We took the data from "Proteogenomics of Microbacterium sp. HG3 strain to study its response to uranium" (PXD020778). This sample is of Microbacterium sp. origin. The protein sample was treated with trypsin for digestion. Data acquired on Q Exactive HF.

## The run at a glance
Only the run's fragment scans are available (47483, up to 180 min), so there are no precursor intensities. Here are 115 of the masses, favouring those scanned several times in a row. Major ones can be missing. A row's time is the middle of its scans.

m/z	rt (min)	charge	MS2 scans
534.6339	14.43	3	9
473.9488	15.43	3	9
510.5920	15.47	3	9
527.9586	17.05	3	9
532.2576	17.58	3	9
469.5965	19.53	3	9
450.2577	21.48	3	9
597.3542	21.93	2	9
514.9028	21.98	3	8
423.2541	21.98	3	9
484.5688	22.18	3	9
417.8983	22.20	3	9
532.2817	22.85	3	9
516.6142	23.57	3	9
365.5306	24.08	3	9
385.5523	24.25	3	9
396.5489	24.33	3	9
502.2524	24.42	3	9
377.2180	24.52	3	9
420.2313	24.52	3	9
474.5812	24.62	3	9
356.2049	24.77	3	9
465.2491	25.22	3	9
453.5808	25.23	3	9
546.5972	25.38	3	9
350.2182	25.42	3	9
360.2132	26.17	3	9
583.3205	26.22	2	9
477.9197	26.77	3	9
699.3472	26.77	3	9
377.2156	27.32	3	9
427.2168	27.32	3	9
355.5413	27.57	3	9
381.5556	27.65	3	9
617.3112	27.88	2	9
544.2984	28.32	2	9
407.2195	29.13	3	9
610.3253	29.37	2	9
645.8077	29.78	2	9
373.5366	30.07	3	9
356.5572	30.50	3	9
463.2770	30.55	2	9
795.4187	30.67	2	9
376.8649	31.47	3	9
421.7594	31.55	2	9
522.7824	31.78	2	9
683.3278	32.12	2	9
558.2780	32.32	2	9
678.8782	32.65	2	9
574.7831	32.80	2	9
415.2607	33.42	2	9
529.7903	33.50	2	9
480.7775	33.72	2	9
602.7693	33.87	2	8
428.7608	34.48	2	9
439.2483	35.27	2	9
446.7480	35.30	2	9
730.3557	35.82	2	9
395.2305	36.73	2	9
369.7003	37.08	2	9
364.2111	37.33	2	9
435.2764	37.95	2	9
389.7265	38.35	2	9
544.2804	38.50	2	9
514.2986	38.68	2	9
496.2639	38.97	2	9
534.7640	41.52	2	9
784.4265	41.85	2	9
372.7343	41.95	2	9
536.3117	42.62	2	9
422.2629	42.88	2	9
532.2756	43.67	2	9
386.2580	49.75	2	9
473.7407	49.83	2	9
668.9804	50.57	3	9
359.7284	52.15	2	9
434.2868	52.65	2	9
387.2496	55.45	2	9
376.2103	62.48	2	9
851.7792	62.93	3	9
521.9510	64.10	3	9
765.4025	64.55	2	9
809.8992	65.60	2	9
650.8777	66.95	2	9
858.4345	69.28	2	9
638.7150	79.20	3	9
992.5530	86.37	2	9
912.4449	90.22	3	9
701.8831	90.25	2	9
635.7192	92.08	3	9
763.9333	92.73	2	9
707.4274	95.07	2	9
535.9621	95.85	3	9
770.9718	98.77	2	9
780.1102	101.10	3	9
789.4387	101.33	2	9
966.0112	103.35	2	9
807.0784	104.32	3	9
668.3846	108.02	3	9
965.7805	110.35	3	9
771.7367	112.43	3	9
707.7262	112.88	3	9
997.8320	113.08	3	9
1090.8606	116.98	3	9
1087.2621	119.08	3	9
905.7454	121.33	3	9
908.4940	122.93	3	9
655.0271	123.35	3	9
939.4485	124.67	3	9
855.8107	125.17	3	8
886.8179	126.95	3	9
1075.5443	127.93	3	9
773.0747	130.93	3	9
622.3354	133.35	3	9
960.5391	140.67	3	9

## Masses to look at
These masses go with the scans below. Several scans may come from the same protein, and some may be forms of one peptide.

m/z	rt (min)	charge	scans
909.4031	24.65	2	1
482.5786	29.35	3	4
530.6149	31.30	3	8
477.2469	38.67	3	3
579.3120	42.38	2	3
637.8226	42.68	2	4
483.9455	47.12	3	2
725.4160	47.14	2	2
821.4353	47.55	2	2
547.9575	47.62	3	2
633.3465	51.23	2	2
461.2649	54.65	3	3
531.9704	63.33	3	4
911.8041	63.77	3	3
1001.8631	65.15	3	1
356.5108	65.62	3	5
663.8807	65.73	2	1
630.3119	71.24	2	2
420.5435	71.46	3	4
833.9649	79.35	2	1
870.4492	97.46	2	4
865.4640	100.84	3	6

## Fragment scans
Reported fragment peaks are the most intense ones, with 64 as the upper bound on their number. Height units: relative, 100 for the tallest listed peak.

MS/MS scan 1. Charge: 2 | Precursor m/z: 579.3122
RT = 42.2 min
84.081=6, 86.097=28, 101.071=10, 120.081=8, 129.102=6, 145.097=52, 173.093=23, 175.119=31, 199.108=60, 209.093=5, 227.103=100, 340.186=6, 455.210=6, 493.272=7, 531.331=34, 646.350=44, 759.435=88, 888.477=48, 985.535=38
Candidates, best first:
1. TAPELDAATLR (prob. 99%)
Peak assignments: 86.097 immonium L/I, 145.097 a2, 173.093 b2, 175.119 y1, 199.108 internal PE-CO, 209.093 internal PE-H2O, 227.103 internal PE, 340.186 internal PEL, 493.272 y9(2+), 531.331 y5, 646.350 y6, 759.435 y7, 888.477 y8, 985.535 y9

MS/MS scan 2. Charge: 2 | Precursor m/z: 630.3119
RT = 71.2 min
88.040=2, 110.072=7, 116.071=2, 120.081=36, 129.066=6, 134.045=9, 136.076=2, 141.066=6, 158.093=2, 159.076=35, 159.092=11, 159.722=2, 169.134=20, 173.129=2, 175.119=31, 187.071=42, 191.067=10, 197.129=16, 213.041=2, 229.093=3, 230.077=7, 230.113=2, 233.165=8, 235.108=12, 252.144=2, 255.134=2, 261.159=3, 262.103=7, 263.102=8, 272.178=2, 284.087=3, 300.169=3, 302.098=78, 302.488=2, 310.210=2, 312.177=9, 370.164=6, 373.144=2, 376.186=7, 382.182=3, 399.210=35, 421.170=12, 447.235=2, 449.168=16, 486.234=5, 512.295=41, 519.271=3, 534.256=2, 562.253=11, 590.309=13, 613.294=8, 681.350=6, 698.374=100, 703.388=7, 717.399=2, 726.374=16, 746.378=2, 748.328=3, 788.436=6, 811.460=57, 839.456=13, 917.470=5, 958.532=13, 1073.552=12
Candidates, best first:
1. DADFLWISHR (prob. 99%)
Peak assignments: 88.040 a1, 110.072 immonium H, 120.081 immonium F, 158.093 y1-NH3, 159.076 a2, 159.092 immonium W, 175.119 y1, 187.071 b2, 233.165 internal FL-CO, 235.108 internal DF-CO, 261.159 internal FL, 263.102 internal DF, 272.178 internal LW-CO, 284.087 b3-H2O, 300.169 internal LW, 302.098 b3, 312.177 y2, 376.186 internal DFL, 382.182 y3-NH3, 399.210 y3, 421.170 a4, 449.168 b4, 512.295 y4, 534.256 b9-H2O(2+), 562.253 b5, 681.350 y5-NH3, 698.374 y5, 748.328 b6, 811.460 y6, 958.532 y7, 1073.552 y8

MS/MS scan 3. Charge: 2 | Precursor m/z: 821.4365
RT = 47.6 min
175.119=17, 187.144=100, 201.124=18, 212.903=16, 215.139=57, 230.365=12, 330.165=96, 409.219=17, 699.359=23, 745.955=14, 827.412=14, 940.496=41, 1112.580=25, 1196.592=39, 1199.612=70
Candidates, best first:
1. TIDISTALQTTHNAR (prob. 90%)
From: Tyrosine-protein phosphatase (PWF71_13895, A0AAJ5SIA7, Microbacterium maritypicum)
Peak assignments: 175.119 y1, 187.144 a2, 201.124 internal IS, 215.139 b2, 330.165 b3, 699.359 y6, 827.412 y7, 940.496 y8, 1112.580 y10, 1199.612 y11

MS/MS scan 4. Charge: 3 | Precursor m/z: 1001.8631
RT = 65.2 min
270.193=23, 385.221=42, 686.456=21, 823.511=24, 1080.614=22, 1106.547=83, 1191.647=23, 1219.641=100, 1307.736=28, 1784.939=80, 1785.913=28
Candidates, best first:
1. LRN(deam)GTEVTAYIPGEGHNLQEHSLVLVR (prob. 80%)
2. anything else (prob. 20%)
From: Small ribosomal subunit protein uS12 (rpsL, A0A147F007, Microbacterium testaceum), if the peptide is right
Peak assignments: 270.193 b2, 385.221 b3, 686.456 y6, 823.511 y7, 1080.614 y9, 1106.547 b10, 1219.641 b11, 1307.736 y11, 1784.939 y16

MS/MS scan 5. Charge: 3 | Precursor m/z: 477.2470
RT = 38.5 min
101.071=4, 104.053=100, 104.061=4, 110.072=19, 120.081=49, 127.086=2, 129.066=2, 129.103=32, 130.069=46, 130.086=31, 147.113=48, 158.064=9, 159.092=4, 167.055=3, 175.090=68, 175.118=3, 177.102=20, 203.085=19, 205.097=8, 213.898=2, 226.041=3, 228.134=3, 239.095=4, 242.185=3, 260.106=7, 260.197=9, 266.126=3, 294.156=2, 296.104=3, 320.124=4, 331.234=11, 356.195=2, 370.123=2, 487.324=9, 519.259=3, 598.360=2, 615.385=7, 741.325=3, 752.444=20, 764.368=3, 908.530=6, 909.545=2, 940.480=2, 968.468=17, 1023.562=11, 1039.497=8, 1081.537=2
Candidates, best first:
1. MAGFDGVHQGVAIK (prob. 75%)
2. MAGFDGVHQGVALK (prob. 25%)
From: 23S rRNA (Guanosine(2251)-2'-O)-methyltransferase RlmB (rlmB, A0ACD4B478, Microbacterium maritypicum)
Peak assignments under the best match: 101.071 immonium Q, 104.053 immonium M, 110.072 immonium H, 120.081 immonium F, 129.066 internal AG, 129.103 y1-H2O, 130.086 y1-NH3, 147.113 y1, 175.090 a2, 177.102 internal GF-CO, 203.085 b2, 205.097 internal GF, 228.134 internal GVA, 242.185 y2-H2O, 260.106 b3, 260.197 y2, 266.126 internal HQ, 294.156 internal GVH, 320.124 internal GFD, 331.234 y3, 356.195 internal QGVA, 487.324 y5, 598.360 y6-NH3, 615.385 y6, 752.444 y7, 908.530 y9, 1023.562 y10

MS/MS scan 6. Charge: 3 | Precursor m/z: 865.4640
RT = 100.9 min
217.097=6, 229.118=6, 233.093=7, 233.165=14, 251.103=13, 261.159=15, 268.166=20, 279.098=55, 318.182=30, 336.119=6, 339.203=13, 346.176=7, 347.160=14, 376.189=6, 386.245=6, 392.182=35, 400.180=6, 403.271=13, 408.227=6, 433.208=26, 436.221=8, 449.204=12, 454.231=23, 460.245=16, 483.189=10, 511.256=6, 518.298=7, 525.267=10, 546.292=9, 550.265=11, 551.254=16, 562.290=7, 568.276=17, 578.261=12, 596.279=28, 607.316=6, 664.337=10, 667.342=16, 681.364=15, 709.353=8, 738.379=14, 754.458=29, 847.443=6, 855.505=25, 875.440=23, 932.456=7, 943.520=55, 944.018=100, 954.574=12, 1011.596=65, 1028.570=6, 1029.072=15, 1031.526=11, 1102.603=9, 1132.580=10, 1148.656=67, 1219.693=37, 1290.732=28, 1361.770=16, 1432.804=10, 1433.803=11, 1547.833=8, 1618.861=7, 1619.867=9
Candidates, best first:
1. YDLFGIPAVADAAAAHGVTPAQAVLR (prob. 99%)
Peak assignments: 229.118 internal DL, 233.165 internal LF-CO, 251.103 a2, 261.159 internal LF, 268.166 internal GIP, 279.098 b2, 318.182 internal LFG, 339.203 internal GIPA, 376.189 internal DLF, 392.182 b3, 433.208 internal DLFG, 454.231 internal PAVAD, 525.267 internal PAVADA, 568.276 a5, 578.261 b5-H2O, 596.279 b5, 681.364 a6, 709.353 b6, 754.458 y7, 855.505 y8, 943.520 y20(2+), 944.018 y20(2+) iso1, 954.574 y9, 1011.596 y10, 1028.570 y22(2+), 1029.072 y22(2+) iso1, 1148.656 y11, 1219.693 y12, 1290.732 y13, 1361.770 y14, 1432.804 y15, 1433.803 y15 iso1, 1547.833 y16, 1618.861 y17, 1619.867 y17 iso1

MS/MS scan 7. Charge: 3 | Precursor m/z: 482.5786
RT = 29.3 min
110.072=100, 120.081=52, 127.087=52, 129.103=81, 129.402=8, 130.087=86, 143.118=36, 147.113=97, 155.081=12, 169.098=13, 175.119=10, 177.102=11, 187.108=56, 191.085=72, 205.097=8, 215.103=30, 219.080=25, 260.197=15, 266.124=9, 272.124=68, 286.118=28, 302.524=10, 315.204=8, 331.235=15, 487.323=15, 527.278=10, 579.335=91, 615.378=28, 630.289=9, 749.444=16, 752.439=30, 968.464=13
Candidates, best first:
1. M(ox)AGFDGVHQGVAIK (prob. 75%)
2. M(ox)AGFDGVHQGVALK (prob. 25%)
From: 23S rRNA (Guanosine(2251)-2'-O)-methyltransferase RlmB (rlmB, A0ACD4B478, Microbacterium maritypicum)
Peak assignments under the best match: 110.072 immonium H, 120.081 immonium F, 129.103 y1-H2O, 130.087 y1-NH3, 147.113 y1, 155.081 b2-CH4SO, 177.102 internal GF-CO, 191.085 a2, 205.097 internal GF, 219.080 b2, 260.197 y2, 266.124 internal HQ, 272.124 internal DGV, 331.235 y3, 487.323 y5, 615.378 y6, 630.289 b7-CH4SO, 752.439 y7

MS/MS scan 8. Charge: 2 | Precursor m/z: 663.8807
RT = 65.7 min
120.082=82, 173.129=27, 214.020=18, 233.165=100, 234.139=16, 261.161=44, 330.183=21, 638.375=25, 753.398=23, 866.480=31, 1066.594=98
Candidates, best first:
1. FISILDVHAGVR (prob. 90%)
From: Acyl-CoA synthetase (PWF71_06360, A0AAJ5VDP3, Microbacterium maritypicum)
Peak assignments: 120.082 immonium F, 233.165 a2, 261.161 b2, 330.183 b3-H2O, 638.375 y6, 753.398 y7, 866.480 y8, 1066.594 y10

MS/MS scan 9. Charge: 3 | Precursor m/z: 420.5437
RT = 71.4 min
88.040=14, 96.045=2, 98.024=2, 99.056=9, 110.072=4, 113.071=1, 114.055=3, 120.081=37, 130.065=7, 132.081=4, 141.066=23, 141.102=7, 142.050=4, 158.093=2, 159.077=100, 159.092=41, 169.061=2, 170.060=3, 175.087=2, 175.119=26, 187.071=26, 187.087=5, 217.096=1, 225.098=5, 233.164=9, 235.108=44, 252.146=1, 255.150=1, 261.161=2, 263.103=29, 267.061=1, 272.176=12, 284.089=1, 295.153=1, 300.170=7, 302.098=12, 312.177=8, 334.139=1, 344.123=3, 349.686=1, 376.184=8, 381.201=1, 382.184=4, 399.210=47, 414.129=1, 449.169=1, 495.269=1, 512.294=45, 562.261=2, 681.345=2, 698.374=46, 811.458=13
The same neutral mass as scan 2, in a different charge state and at about the same time. Shared peaks include that scan's b3, b4, y1, y2, y3, y4, y5 and y6.
Candidates, best first:
1. DADFLWISHR (prob. 99%)
Peak assignments: 88.040 a1, 110.072 immonium H, 120.081 immonium F, 158.093 y1-NH3, 159.077 a2, 159.092 immonium W, 169.061 b2-H2O, 175.119 y1, 187.071 b2, 225.098 internal SH, 233.164 internal FL-CO, 235.108 internal DF-CO, 261.161 internal FL, 263.103 internal DF, 272.176 internal LW-CO, 284.089 b3-H2O, 295.153 y2-NH3, 300.170 internal LW, 302.098 b3, 312.177 y2, 334.139 internal ADF, 376.184 internal DFL, 381.201 y3-H2O, 382.184 y3-NH3, 399.210 y3, 449.169 b4, 495.269 y4-NH3, 512.294 y4, 681.345 y5-NH3, 698.374 y5, 811.458 y6

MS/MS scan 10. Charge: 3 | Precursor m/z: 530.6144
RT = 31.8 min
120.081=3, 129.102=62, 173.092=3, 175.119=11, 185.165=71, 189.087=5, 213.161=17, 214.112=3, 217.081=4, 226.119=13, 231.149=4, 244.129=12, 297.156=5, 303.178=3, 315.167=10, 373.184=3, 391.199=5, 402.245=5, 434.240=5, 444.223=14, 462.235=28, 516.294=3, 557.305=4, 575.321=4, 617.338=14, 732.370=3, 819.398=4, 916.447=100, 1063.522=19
Candidates, best first:
1. VLADKFPSDTNVQR (prob. 99%)
Peak assignments: 120.081 immonium F, 175.119 y1, 185.165 a2, 189.087 internal DT-CO, 213.161 b2, 217.081 internal DT, 244.129 internal DK, 303.178 y2, 315.167 internal ADK, 391.199 internal DKF, 402.245 y3, 462.235 internal ADKF, 516.294 y4, 617.338 y5, 732.370 y6, 819.398 y7, 916.447 y8, 1063.522 y9

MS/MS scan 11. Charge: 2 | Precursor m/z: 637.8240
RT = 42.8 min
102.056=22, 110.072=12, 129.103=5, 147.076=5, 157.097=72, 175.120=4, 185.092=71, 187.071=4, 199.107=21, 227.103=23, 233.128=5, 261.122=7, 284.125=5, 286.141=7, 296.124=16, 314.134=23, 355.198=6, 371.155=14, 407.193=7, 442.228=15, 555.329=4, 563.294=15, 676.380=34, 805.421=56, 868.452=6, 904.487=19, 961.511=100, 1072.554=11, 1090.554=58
Candidates, best first:
1. SPEGVELRPYAG (prob. 99%)
Peak assignments: 102.056 immonium E, 147.076 y2, 157.097 a2, 185.092 b2, 187.071 internal EG, 199.107 internal PE-CO, 227.103 internal PE, 233.128 internal PY-CO, 261.122 internal PY, 284.125 internal PEG, 286.141 a3, 296.124 b3-H2O, 314.134 b3, 371.155 b4, 407.193 y4, 563.294 y5, 676.380 y6, 805.421 y7, 868.452 b8, 904.487 y8, 961.511 y9, 1090.554 y10

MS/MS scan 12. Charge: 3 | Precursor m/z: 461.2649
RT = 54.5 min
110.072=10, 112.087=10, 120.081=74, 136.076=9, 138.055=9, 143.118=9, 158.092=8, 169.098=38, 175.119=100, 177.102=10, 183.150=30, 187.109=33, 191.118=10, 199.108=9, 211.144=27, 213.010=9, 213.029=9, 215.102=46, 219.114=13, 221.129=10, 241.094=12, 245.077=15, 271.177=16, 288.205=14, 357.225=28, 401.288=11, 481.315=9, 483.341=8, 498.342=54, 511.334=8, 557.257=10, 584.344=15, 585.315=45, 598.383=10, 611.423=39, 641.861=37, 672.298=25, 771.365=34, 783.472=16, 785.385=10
Candidates, best first:
1. VDEVRGDLPLIR (prob. 50%)
2. VDEVRGDLPLLR (prob. 50%)
From: Acyl-CoA synthetase (PWF71_06360, A0AAJ5VDP3, Microbacterium maritypicum)
Peak assignments under the best match: 112.087 immonium R-NH3, 158.092 y1-NH3, 175.119 y1, 183.150 internal LP-CO, 187.109 a2, 211.144 internal LP, 215.102 b2, 245.077 internal DE, 271.177 y2-NH3, 288.205 y2, 401.288 y3, 481.315 y4-NH3, 498.342 y4, 584.344 y10(2+), 611.423 y5, 641.861 y11(2+), 771.365 b7, 783.472 y7

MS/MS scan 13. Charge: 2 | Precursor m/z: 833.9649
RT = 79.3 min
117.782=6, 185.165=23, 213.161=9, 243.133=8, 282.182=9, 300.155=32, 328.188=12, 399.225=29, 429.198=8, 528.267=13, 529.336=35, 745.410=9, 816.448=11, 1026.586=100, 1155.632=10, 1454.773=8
Candidates, best first:
1. VIDALEPLASEPALTK (prob. 99%)
Peak assignments: 185.165 a2, 213.161 b2, 243.133 internal LE, 282.182 internal PLA, 300.155 internal IDA, 328.188 b3, 399.225 b4, 429.198 internal DALE, 529.336 y5, 745.410 y7, 816.448 y8, 1026.586 y10, 1155.632 y11, 1454.773 y14

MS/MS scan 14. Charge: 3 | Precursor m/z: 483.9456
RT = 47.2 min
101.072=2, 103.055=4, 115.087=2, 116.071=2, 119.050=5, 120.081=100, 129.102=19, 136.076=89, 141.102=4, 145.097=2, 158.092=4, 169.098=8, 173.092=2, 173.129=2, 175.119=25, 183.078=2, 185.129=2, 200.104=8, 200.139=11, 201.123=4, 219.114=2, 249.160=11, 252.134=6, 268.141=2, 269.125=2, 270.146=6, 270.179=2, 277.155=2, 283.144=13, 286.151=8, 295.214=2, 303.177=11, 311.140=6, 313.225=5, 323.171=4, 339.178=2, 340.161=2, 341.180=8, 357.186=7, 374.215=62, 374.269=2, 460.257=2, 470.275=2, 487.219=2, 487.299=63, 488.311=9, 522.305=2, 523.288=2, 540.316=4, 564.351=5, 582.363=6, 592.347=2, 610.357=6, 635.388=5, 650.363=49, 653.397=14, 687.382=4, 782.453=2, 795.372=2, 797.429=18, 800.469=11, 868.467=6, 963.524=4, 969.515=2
Candidates, best first:
1. AKIPATAFYIAQR (prob. 98%)
From: 23S rRNA (Guanosine(2251)-2'-O)-methyltransferase RlmB (rlmB, A0ACD4B478, Microbacterium maritypicum)
Peak assignments: 101.072 immonium Q, 120.081 immonium F, 136.076 immonium Y, 141.102 internal PA-CO, 145.097 internal AT-CO, 158.092 y1-NH3, 169.098 internal PA, 173.092 internal AT, 175.119 y1, 185.129 internal IA, 200.104 internal AQ, 200.139 b2, 219.114 internal AF, 249.160 internal YI-CO, 252.134 internal PAT-H2O, 270.146 internal PAT, 277.155 internal YI, 283.144 internal FY-CO, 286.151 y2-NH3, 295.214 b3-H2O, 303.177 y2, 311.140 internal FY, 313.225 b3, 341.180 internal PATA, 357.186 y3-NH3, 374.215 y3, 470.275 y4-NH3, 487.299 y4, 564.351 b6-H2O, 582.363 b6, 635.388 b7-H2O, 650.363 y5, 653.397 b7, 782.453 b8-H2O, 797.429 y6, 800.469 b8, 868.467 y7, 963.524 b9, 969.515 y8

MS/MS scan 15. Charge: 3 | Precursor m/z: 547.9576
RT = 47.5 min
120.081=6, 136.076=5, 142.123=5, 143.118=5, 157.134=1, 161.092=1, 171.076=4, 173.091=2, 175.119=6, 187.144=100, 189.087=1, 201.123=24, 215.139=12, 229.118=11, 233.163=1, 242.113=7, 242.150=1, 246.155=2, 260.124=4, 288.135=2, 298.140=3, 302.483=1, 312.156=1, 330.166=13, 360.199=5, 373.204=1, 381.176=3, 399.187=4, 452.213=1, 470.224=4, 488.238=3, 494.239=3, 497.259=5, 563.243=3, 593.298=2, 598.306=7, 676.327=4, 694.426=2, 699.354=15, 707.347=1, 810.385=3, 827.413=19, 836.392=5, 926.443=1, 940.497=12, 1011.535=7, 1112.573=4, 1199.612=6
Same neutral mass as scan 3, at another charge and at about the same time. Shared peaks include scan 3's b2, b3, y1, y6, y7, y8, y10 and y11.
Candidates, best first:
1. TIDISTALQTTHNAR (prob. 99%)
From: Tyrosine-protein phosphatase (PWF71_13895, A0AAJ5SIA7, Microbacterium maritypicum)
Peak assignments: 161.092 internal ST-CO, 171.076 internal ST-H2O, 173.091 internal TA, 175.119 y1, 187.144 a2, 189.087 internal ST, 201.123 internal IS, 215.139 b2, 229.118 internal ID, 242.113 internal STA-H2O, 242.150 internal LQ, 246.155 y2, 260.124 internal STA, 312.156 b3-H2O, 330.166 b3, 360.199 y3, 497.259 y4, 598.306 y5, 699.354 y6, 810.385 y7-NH3, 827.413 y7, 940.497 y8, 1011.535 y9, 1112.573 y10, 1199.612 y11

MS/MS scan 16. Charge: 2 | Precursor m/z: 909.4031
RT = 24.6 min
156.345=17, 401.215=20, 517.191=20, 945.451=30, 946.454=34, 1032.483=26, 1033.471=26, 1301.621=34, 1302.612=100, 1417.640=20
Candidates, best first:
1. SGQEDPTASPSAMGTPER (prob. 60%)
2. anything else (prob. 40%)
Peak assignments: 401.215 y3, 517.191 b5, 945.451 y9, 946.454 y9 iso1, 1032.483 y10, 1301.621 y13

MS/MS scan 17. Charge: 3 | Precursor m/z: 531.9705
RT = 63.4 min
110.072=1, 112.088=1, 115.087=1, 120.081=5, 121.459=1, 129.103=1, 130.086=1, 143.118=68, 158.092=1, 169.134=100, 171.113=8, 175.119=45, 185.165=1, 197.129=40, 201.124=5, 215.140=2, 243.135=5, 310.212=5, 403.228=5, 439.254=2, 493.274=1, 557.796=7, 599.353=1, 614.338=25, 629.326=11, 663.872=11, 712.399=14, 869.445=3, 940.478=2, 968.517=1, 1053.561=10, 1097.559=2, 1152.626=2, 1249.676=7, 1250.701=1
Candidates, best first:
1. GIPVLEVTRPELDR (prob. 99%)
From: a variant or close relative of 23S rRNA (Guanosine(2251)-2'-O)-methyltransferase RlmB (rlmB, A0ACD4B478, Microbacterium maritypicum)
Peak assignments: 112.088 immonium R-NH3, 143.118 a2, 158.092 y1-NH3, 169.134 internal PV-CO, 171.113 b2, 175.119 y1, 197.129 internal PV, 201.124 internal VT, 215.140 internal LE-CO, 243.135 internal LE, 310.212 internal IPV, 403.228 y3, 439.254 internal PVLE, 493.274 y8(2+), 557.796 y9(2+), 614.338 y10(2+), 629.326 y5, 663.872 y11(2+), 712.399 y12(2+), 869.445 y7-NH3, 968.517 y8-NH3, 1097.559 y9-NH3

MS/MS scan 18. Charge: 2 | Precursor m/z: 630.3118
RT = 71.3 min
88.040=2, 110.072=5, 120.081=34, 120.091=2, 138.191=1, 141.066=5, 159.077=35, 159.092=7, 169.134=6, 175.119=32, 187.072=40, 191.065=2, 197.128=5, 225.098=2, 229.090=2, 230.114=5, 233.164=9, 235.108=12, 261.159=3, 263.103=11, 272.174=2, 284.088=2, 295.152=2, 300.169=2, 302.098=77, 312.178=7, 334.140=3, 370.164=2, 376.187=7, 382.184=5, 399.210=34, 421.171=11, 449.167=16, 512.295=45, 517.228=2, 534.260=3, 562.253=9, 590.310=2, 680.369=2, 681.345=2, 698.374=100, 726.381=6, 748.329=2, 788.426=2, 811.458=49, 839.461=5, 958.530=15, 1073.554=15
Same precursor as scan 2 and at about the same time. Recurring here: scan 2's y1, y2, y3, y4, y5, y6, y7 and y8.
Candidates, best first:
1. DADFLWISHR (prob. 99%)
Peak assignments: 88.040 a1, 110.072 immonium H, 120.081 immonium F, 159.077 a2, 159.092 immonium W, 175.119 y1, 187.072 b2, 225.098 internal SH, 233.164 internal FL-CO, 235.108 internal DF-CO, 261.159 internal FL, 263.103 internal DF, 272.174 internal LW-CO, 284.088 b3-H2O, 295.152 y2-NH3, 300.169 internal LW, 302.098 b3, 312.178 y2, 334.140 internal ADF, 376.187 internal DFL, 382.184 y3-NH3, 399.210 y3, 421.171 a4, 449.167 b4, 512.295 y4, 534.260 a5, 562.253 b5, 680.369 y5-H2O, 681.345 y5-NH3, 698.374 y5, 748.329 b6, 811.458 y6, 958.530 y7, 1073.554 y8

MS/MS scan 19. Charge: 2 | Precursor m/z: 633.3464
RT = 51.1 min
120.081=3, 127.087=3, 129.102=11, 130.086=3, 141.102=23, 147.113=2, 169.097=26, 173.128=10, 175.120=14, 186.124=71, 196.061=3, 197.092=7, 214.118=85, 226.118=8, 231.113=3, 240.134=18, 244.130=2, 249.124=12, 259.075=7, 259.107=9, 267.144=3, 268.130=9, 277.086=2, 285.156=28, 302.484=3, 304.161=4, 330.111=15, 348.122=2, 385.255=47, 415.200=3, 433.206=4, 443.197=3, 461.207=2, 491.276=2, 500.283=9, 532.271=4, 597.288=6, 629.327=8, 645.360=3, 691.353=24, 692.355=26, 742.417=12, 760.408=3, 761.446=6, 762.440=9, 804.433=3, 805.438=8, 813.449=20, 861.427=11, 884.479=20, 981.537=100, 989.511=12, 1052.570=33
Candidates, best first:
1. NVAPAALEDPIR (prob. 99%)
From: Acyl-CoA synthetase (PWF71_06360, A0AAJ5VDP3, Microbacterium maritypicum)
Peak assignments: 141.102 internal AP-CO, 169.097 internal AP, 175.120 y1, 186.124 a2, 197.092 b2-NH3, 214.118 b2, 240.134 internal APA, 267.144 b3-H2O, 268.130 b3-NH3, 285.156 b3, 385.255 y3, 491.276 y9(2+), 500.283 y4, 597.288 internal PAALED, 629.327 y5, 742.417 y6, 813.449 y7, 884.479 y8, 981.537 y9, 1052.570 y10
Apparently also in the isolation window: EM(ox)ALLPYAGAGR, 2+, precursor 632.82. Ions: 277.086 b2, 348.122 b3, 461.207 b4, 691.353 y7, 804.433 y8

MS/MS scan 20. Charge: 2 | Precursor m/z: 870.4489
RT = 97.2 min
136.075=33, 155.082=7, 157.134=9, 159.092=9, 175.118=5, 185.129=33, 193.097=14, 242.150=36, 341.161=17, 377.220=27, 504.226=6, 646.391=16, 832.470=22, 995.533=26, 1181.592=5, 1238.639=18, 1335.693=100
Candidates, best first:
1. LAGYPGWYWTVTVAR (prob. 99%)
Peak assignments: 136.075 immonium Y, 155.082 internal PG, 157.134 a2, 159.092 immonium W, 175.118 y1, 185.129 b2, 242.150 b3, 341.161 internal PGW, 504.226 internal YPGW, 646.391 y6, 832.470 y7, 995.533 y8, 1238.639 y10, 1335.693 y11

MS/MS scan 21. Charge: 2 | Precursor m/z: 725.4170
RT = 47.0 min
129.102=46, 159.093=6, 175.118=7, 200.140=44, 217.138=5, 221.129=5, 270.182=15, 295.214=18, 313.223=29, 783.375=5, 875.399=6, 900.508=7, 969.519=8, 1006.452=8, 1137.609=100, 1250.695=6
Same neutral mass as scan 14, at another charge and at about the same time. Recurring here: that scan's b2, b3, y1 and y8.
Candidates, best first:
1. AKIPATAFYIAQR (prob. 90%)
From: 23S rRNA (Guanosine(2251)-2'-O)-methyltransferase RlmB (rlmB, A0ACD4B478, Microbacterium maritypicum)
Peak assignments: 175.118 y1, 200.140 b2, 295.214 b3-H2O, 313.223 b3, 969.519 y8, 1137.609 y10, 1250.695 y11

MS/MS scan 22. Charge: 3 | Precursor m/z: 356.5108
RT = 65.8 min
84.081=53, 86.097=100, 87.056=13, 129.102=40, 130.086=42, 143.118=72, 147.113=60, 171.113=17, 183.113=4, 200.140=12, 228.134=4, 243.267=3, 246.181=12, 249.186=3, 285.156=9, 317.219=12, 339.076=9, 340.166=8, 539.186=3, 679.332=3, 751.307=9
Candidates, best first: no confident match

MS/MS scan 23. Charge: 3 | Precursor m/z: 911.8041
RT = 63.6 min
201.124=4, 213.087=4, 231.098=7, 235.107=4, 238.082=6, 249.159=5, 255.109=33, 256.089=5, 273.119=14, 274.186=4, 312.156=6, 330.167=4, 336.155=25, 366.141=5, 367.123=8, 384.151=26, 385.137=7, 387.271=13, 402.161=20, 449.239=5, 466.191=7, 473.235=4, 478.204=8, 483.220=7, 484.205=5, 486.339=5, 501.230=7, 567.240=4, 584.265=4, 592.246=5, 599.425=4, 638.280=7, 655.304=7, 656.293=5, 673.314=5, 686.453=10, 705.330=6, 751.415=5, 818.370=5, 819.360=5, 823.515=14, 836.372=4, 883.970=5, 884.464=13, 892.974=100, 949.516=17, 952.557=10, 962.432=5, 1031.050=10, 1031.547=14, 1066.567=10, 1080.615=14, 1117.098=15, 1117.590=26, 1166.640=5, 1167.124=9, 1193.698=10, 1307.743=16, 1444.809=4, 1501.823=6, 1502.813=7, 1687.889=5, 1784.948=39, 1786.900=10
Candidates, best first:
1. NGTEVTAYIPGEGHNLQEHSLVLVR (prob. 99%)
From: Small ribosomal subunit protein uS12 (rpsL, A0A147F007, Microbacterium testaceum)
Peak assignments: 201.124 internal VT, 213.087 internal TE-H2O, 231.098 internal TE, 235.107 internal AY, 255.109 b3-H2O, 273.119 b3, 274.186 y2, 312.156 internal TEV-H2O, 330.167 internal TEV, 336.155 internal TAY, 384.151 b4-H2O, 385.137 b4-NH3, 387.271 y3, 402.161 b4, 449.239 internal TAYI, 473.235 a5, 478.204 internal PGEGH, 483.220 b5-H2O, 484.205 b5-NH3, 486.339 y4, 501.230 b5, 584.265 b6-H2O, 592.246 internal PGEGHN, 599.425 y5, 655.304 b7-H2O, 656.293 b7-NH3, 673.314 b7, 686.453 y6, 751.415 y13(2+), 818.370 b8-H2O, 819.360 b8-NH3, 823.515 y7, 836.372 b8, 883.970 y16-H2O(2+), 884.464 y16-NH3(2+), 892.974 y16(2+), 949.516 y17(2+), 952.557 y8, 1031.050 y18(2+), 1031.547 y18(2+) iso1, 1066.567 y19(2+), 1080.615 y9, 1117.098 y20(2+), 1117.590 y20(2+) iso1, 1193.698 y10, 1307.743 y11, 1444.809 y12, 1501.823 y13, 1502.813 y13 iso1, 1687.889 y15, 1784.948 y16

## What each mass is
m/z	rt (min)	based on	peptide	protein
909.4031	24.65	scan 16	SGQEDPTASPSAMGTPER (uncertain)	-
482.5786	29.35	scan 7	M(ox)AGFDGVHQGVAIK (I or L uncertain)	rlmB
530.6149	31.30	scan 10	VLADKFPSDTNVQR	-
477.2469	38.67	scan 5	MAGFDGVHQGVAIK (I or L uncertain)	rlmB
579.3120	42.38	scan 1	TAPELDAATLR	-
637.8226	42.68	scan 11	SPEGVELRPYAG	-
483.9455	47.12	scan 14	AKIPATAFYIAQR	rlmB
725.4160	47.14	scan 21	AKIPATAFYIAQR	rlmB
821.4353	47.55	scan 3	TIDISTALQTTHNAR	Tyrosine-protein phosphatase (A0AAJ5SIA7)
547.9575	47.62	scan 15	TIDISTALQTTHNAR	Tyrosine-protein phosphatase (A0AAJ5SIA7)
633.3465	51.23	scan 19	NVAPAALEDPIR	Acyl-CoA synthetase (A0AAJ5VDP3)
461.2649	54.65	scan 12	VDEVRGDLPLIR (I or L uncertain)	Acyl-CoA synthetase (A0AAJ5VDP3)
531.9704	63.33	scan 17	GIPVLEVTRPELDR	a variant or close relative of rlmB
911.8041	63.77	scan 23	NGTEVTAYIPGEGHNLQEHSLVLVR	rpsL
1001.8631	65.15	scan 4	LRN(deam)GTEVTAYIPGEGHNLQEHSLVLVR (uncertain)	rpsL, if the peptide is right
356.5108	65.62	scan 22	unknown	-
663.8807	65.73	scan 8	FISILDVHAGVR	Acyl-CoA synthetase (A0AAJ5VDP3)
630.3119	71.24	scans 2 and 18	DADFLWISHR	-
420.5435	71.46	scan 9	DADFLWISHR	-
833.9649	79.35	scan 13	VIDALEPLASEPALTK	-
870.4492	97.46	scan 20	LAGYPGWYWTVTVAR	-
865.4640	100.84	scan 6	YDLFGIPAVADAAAAHGVTPAQAVLR	-

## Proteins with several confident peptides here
- Scans 5, 7, 14, 17 and 21: 3 peptides of 23S rRNA (Guanosine(2251)-2'-O)-methyltransferase RlmB (rlmB, A0ACD4B478, Microbacterium maritypicum) or of its close relatives.
- Scans 8, 12 and 19: 3 peptides of Acyl-CoA synthetase (PWF71_06360, A0AAJ5VDP3, Microbacterium maritypicum). These scans cover residues 132-143, 238-249 and 472-483 of its 610 residues.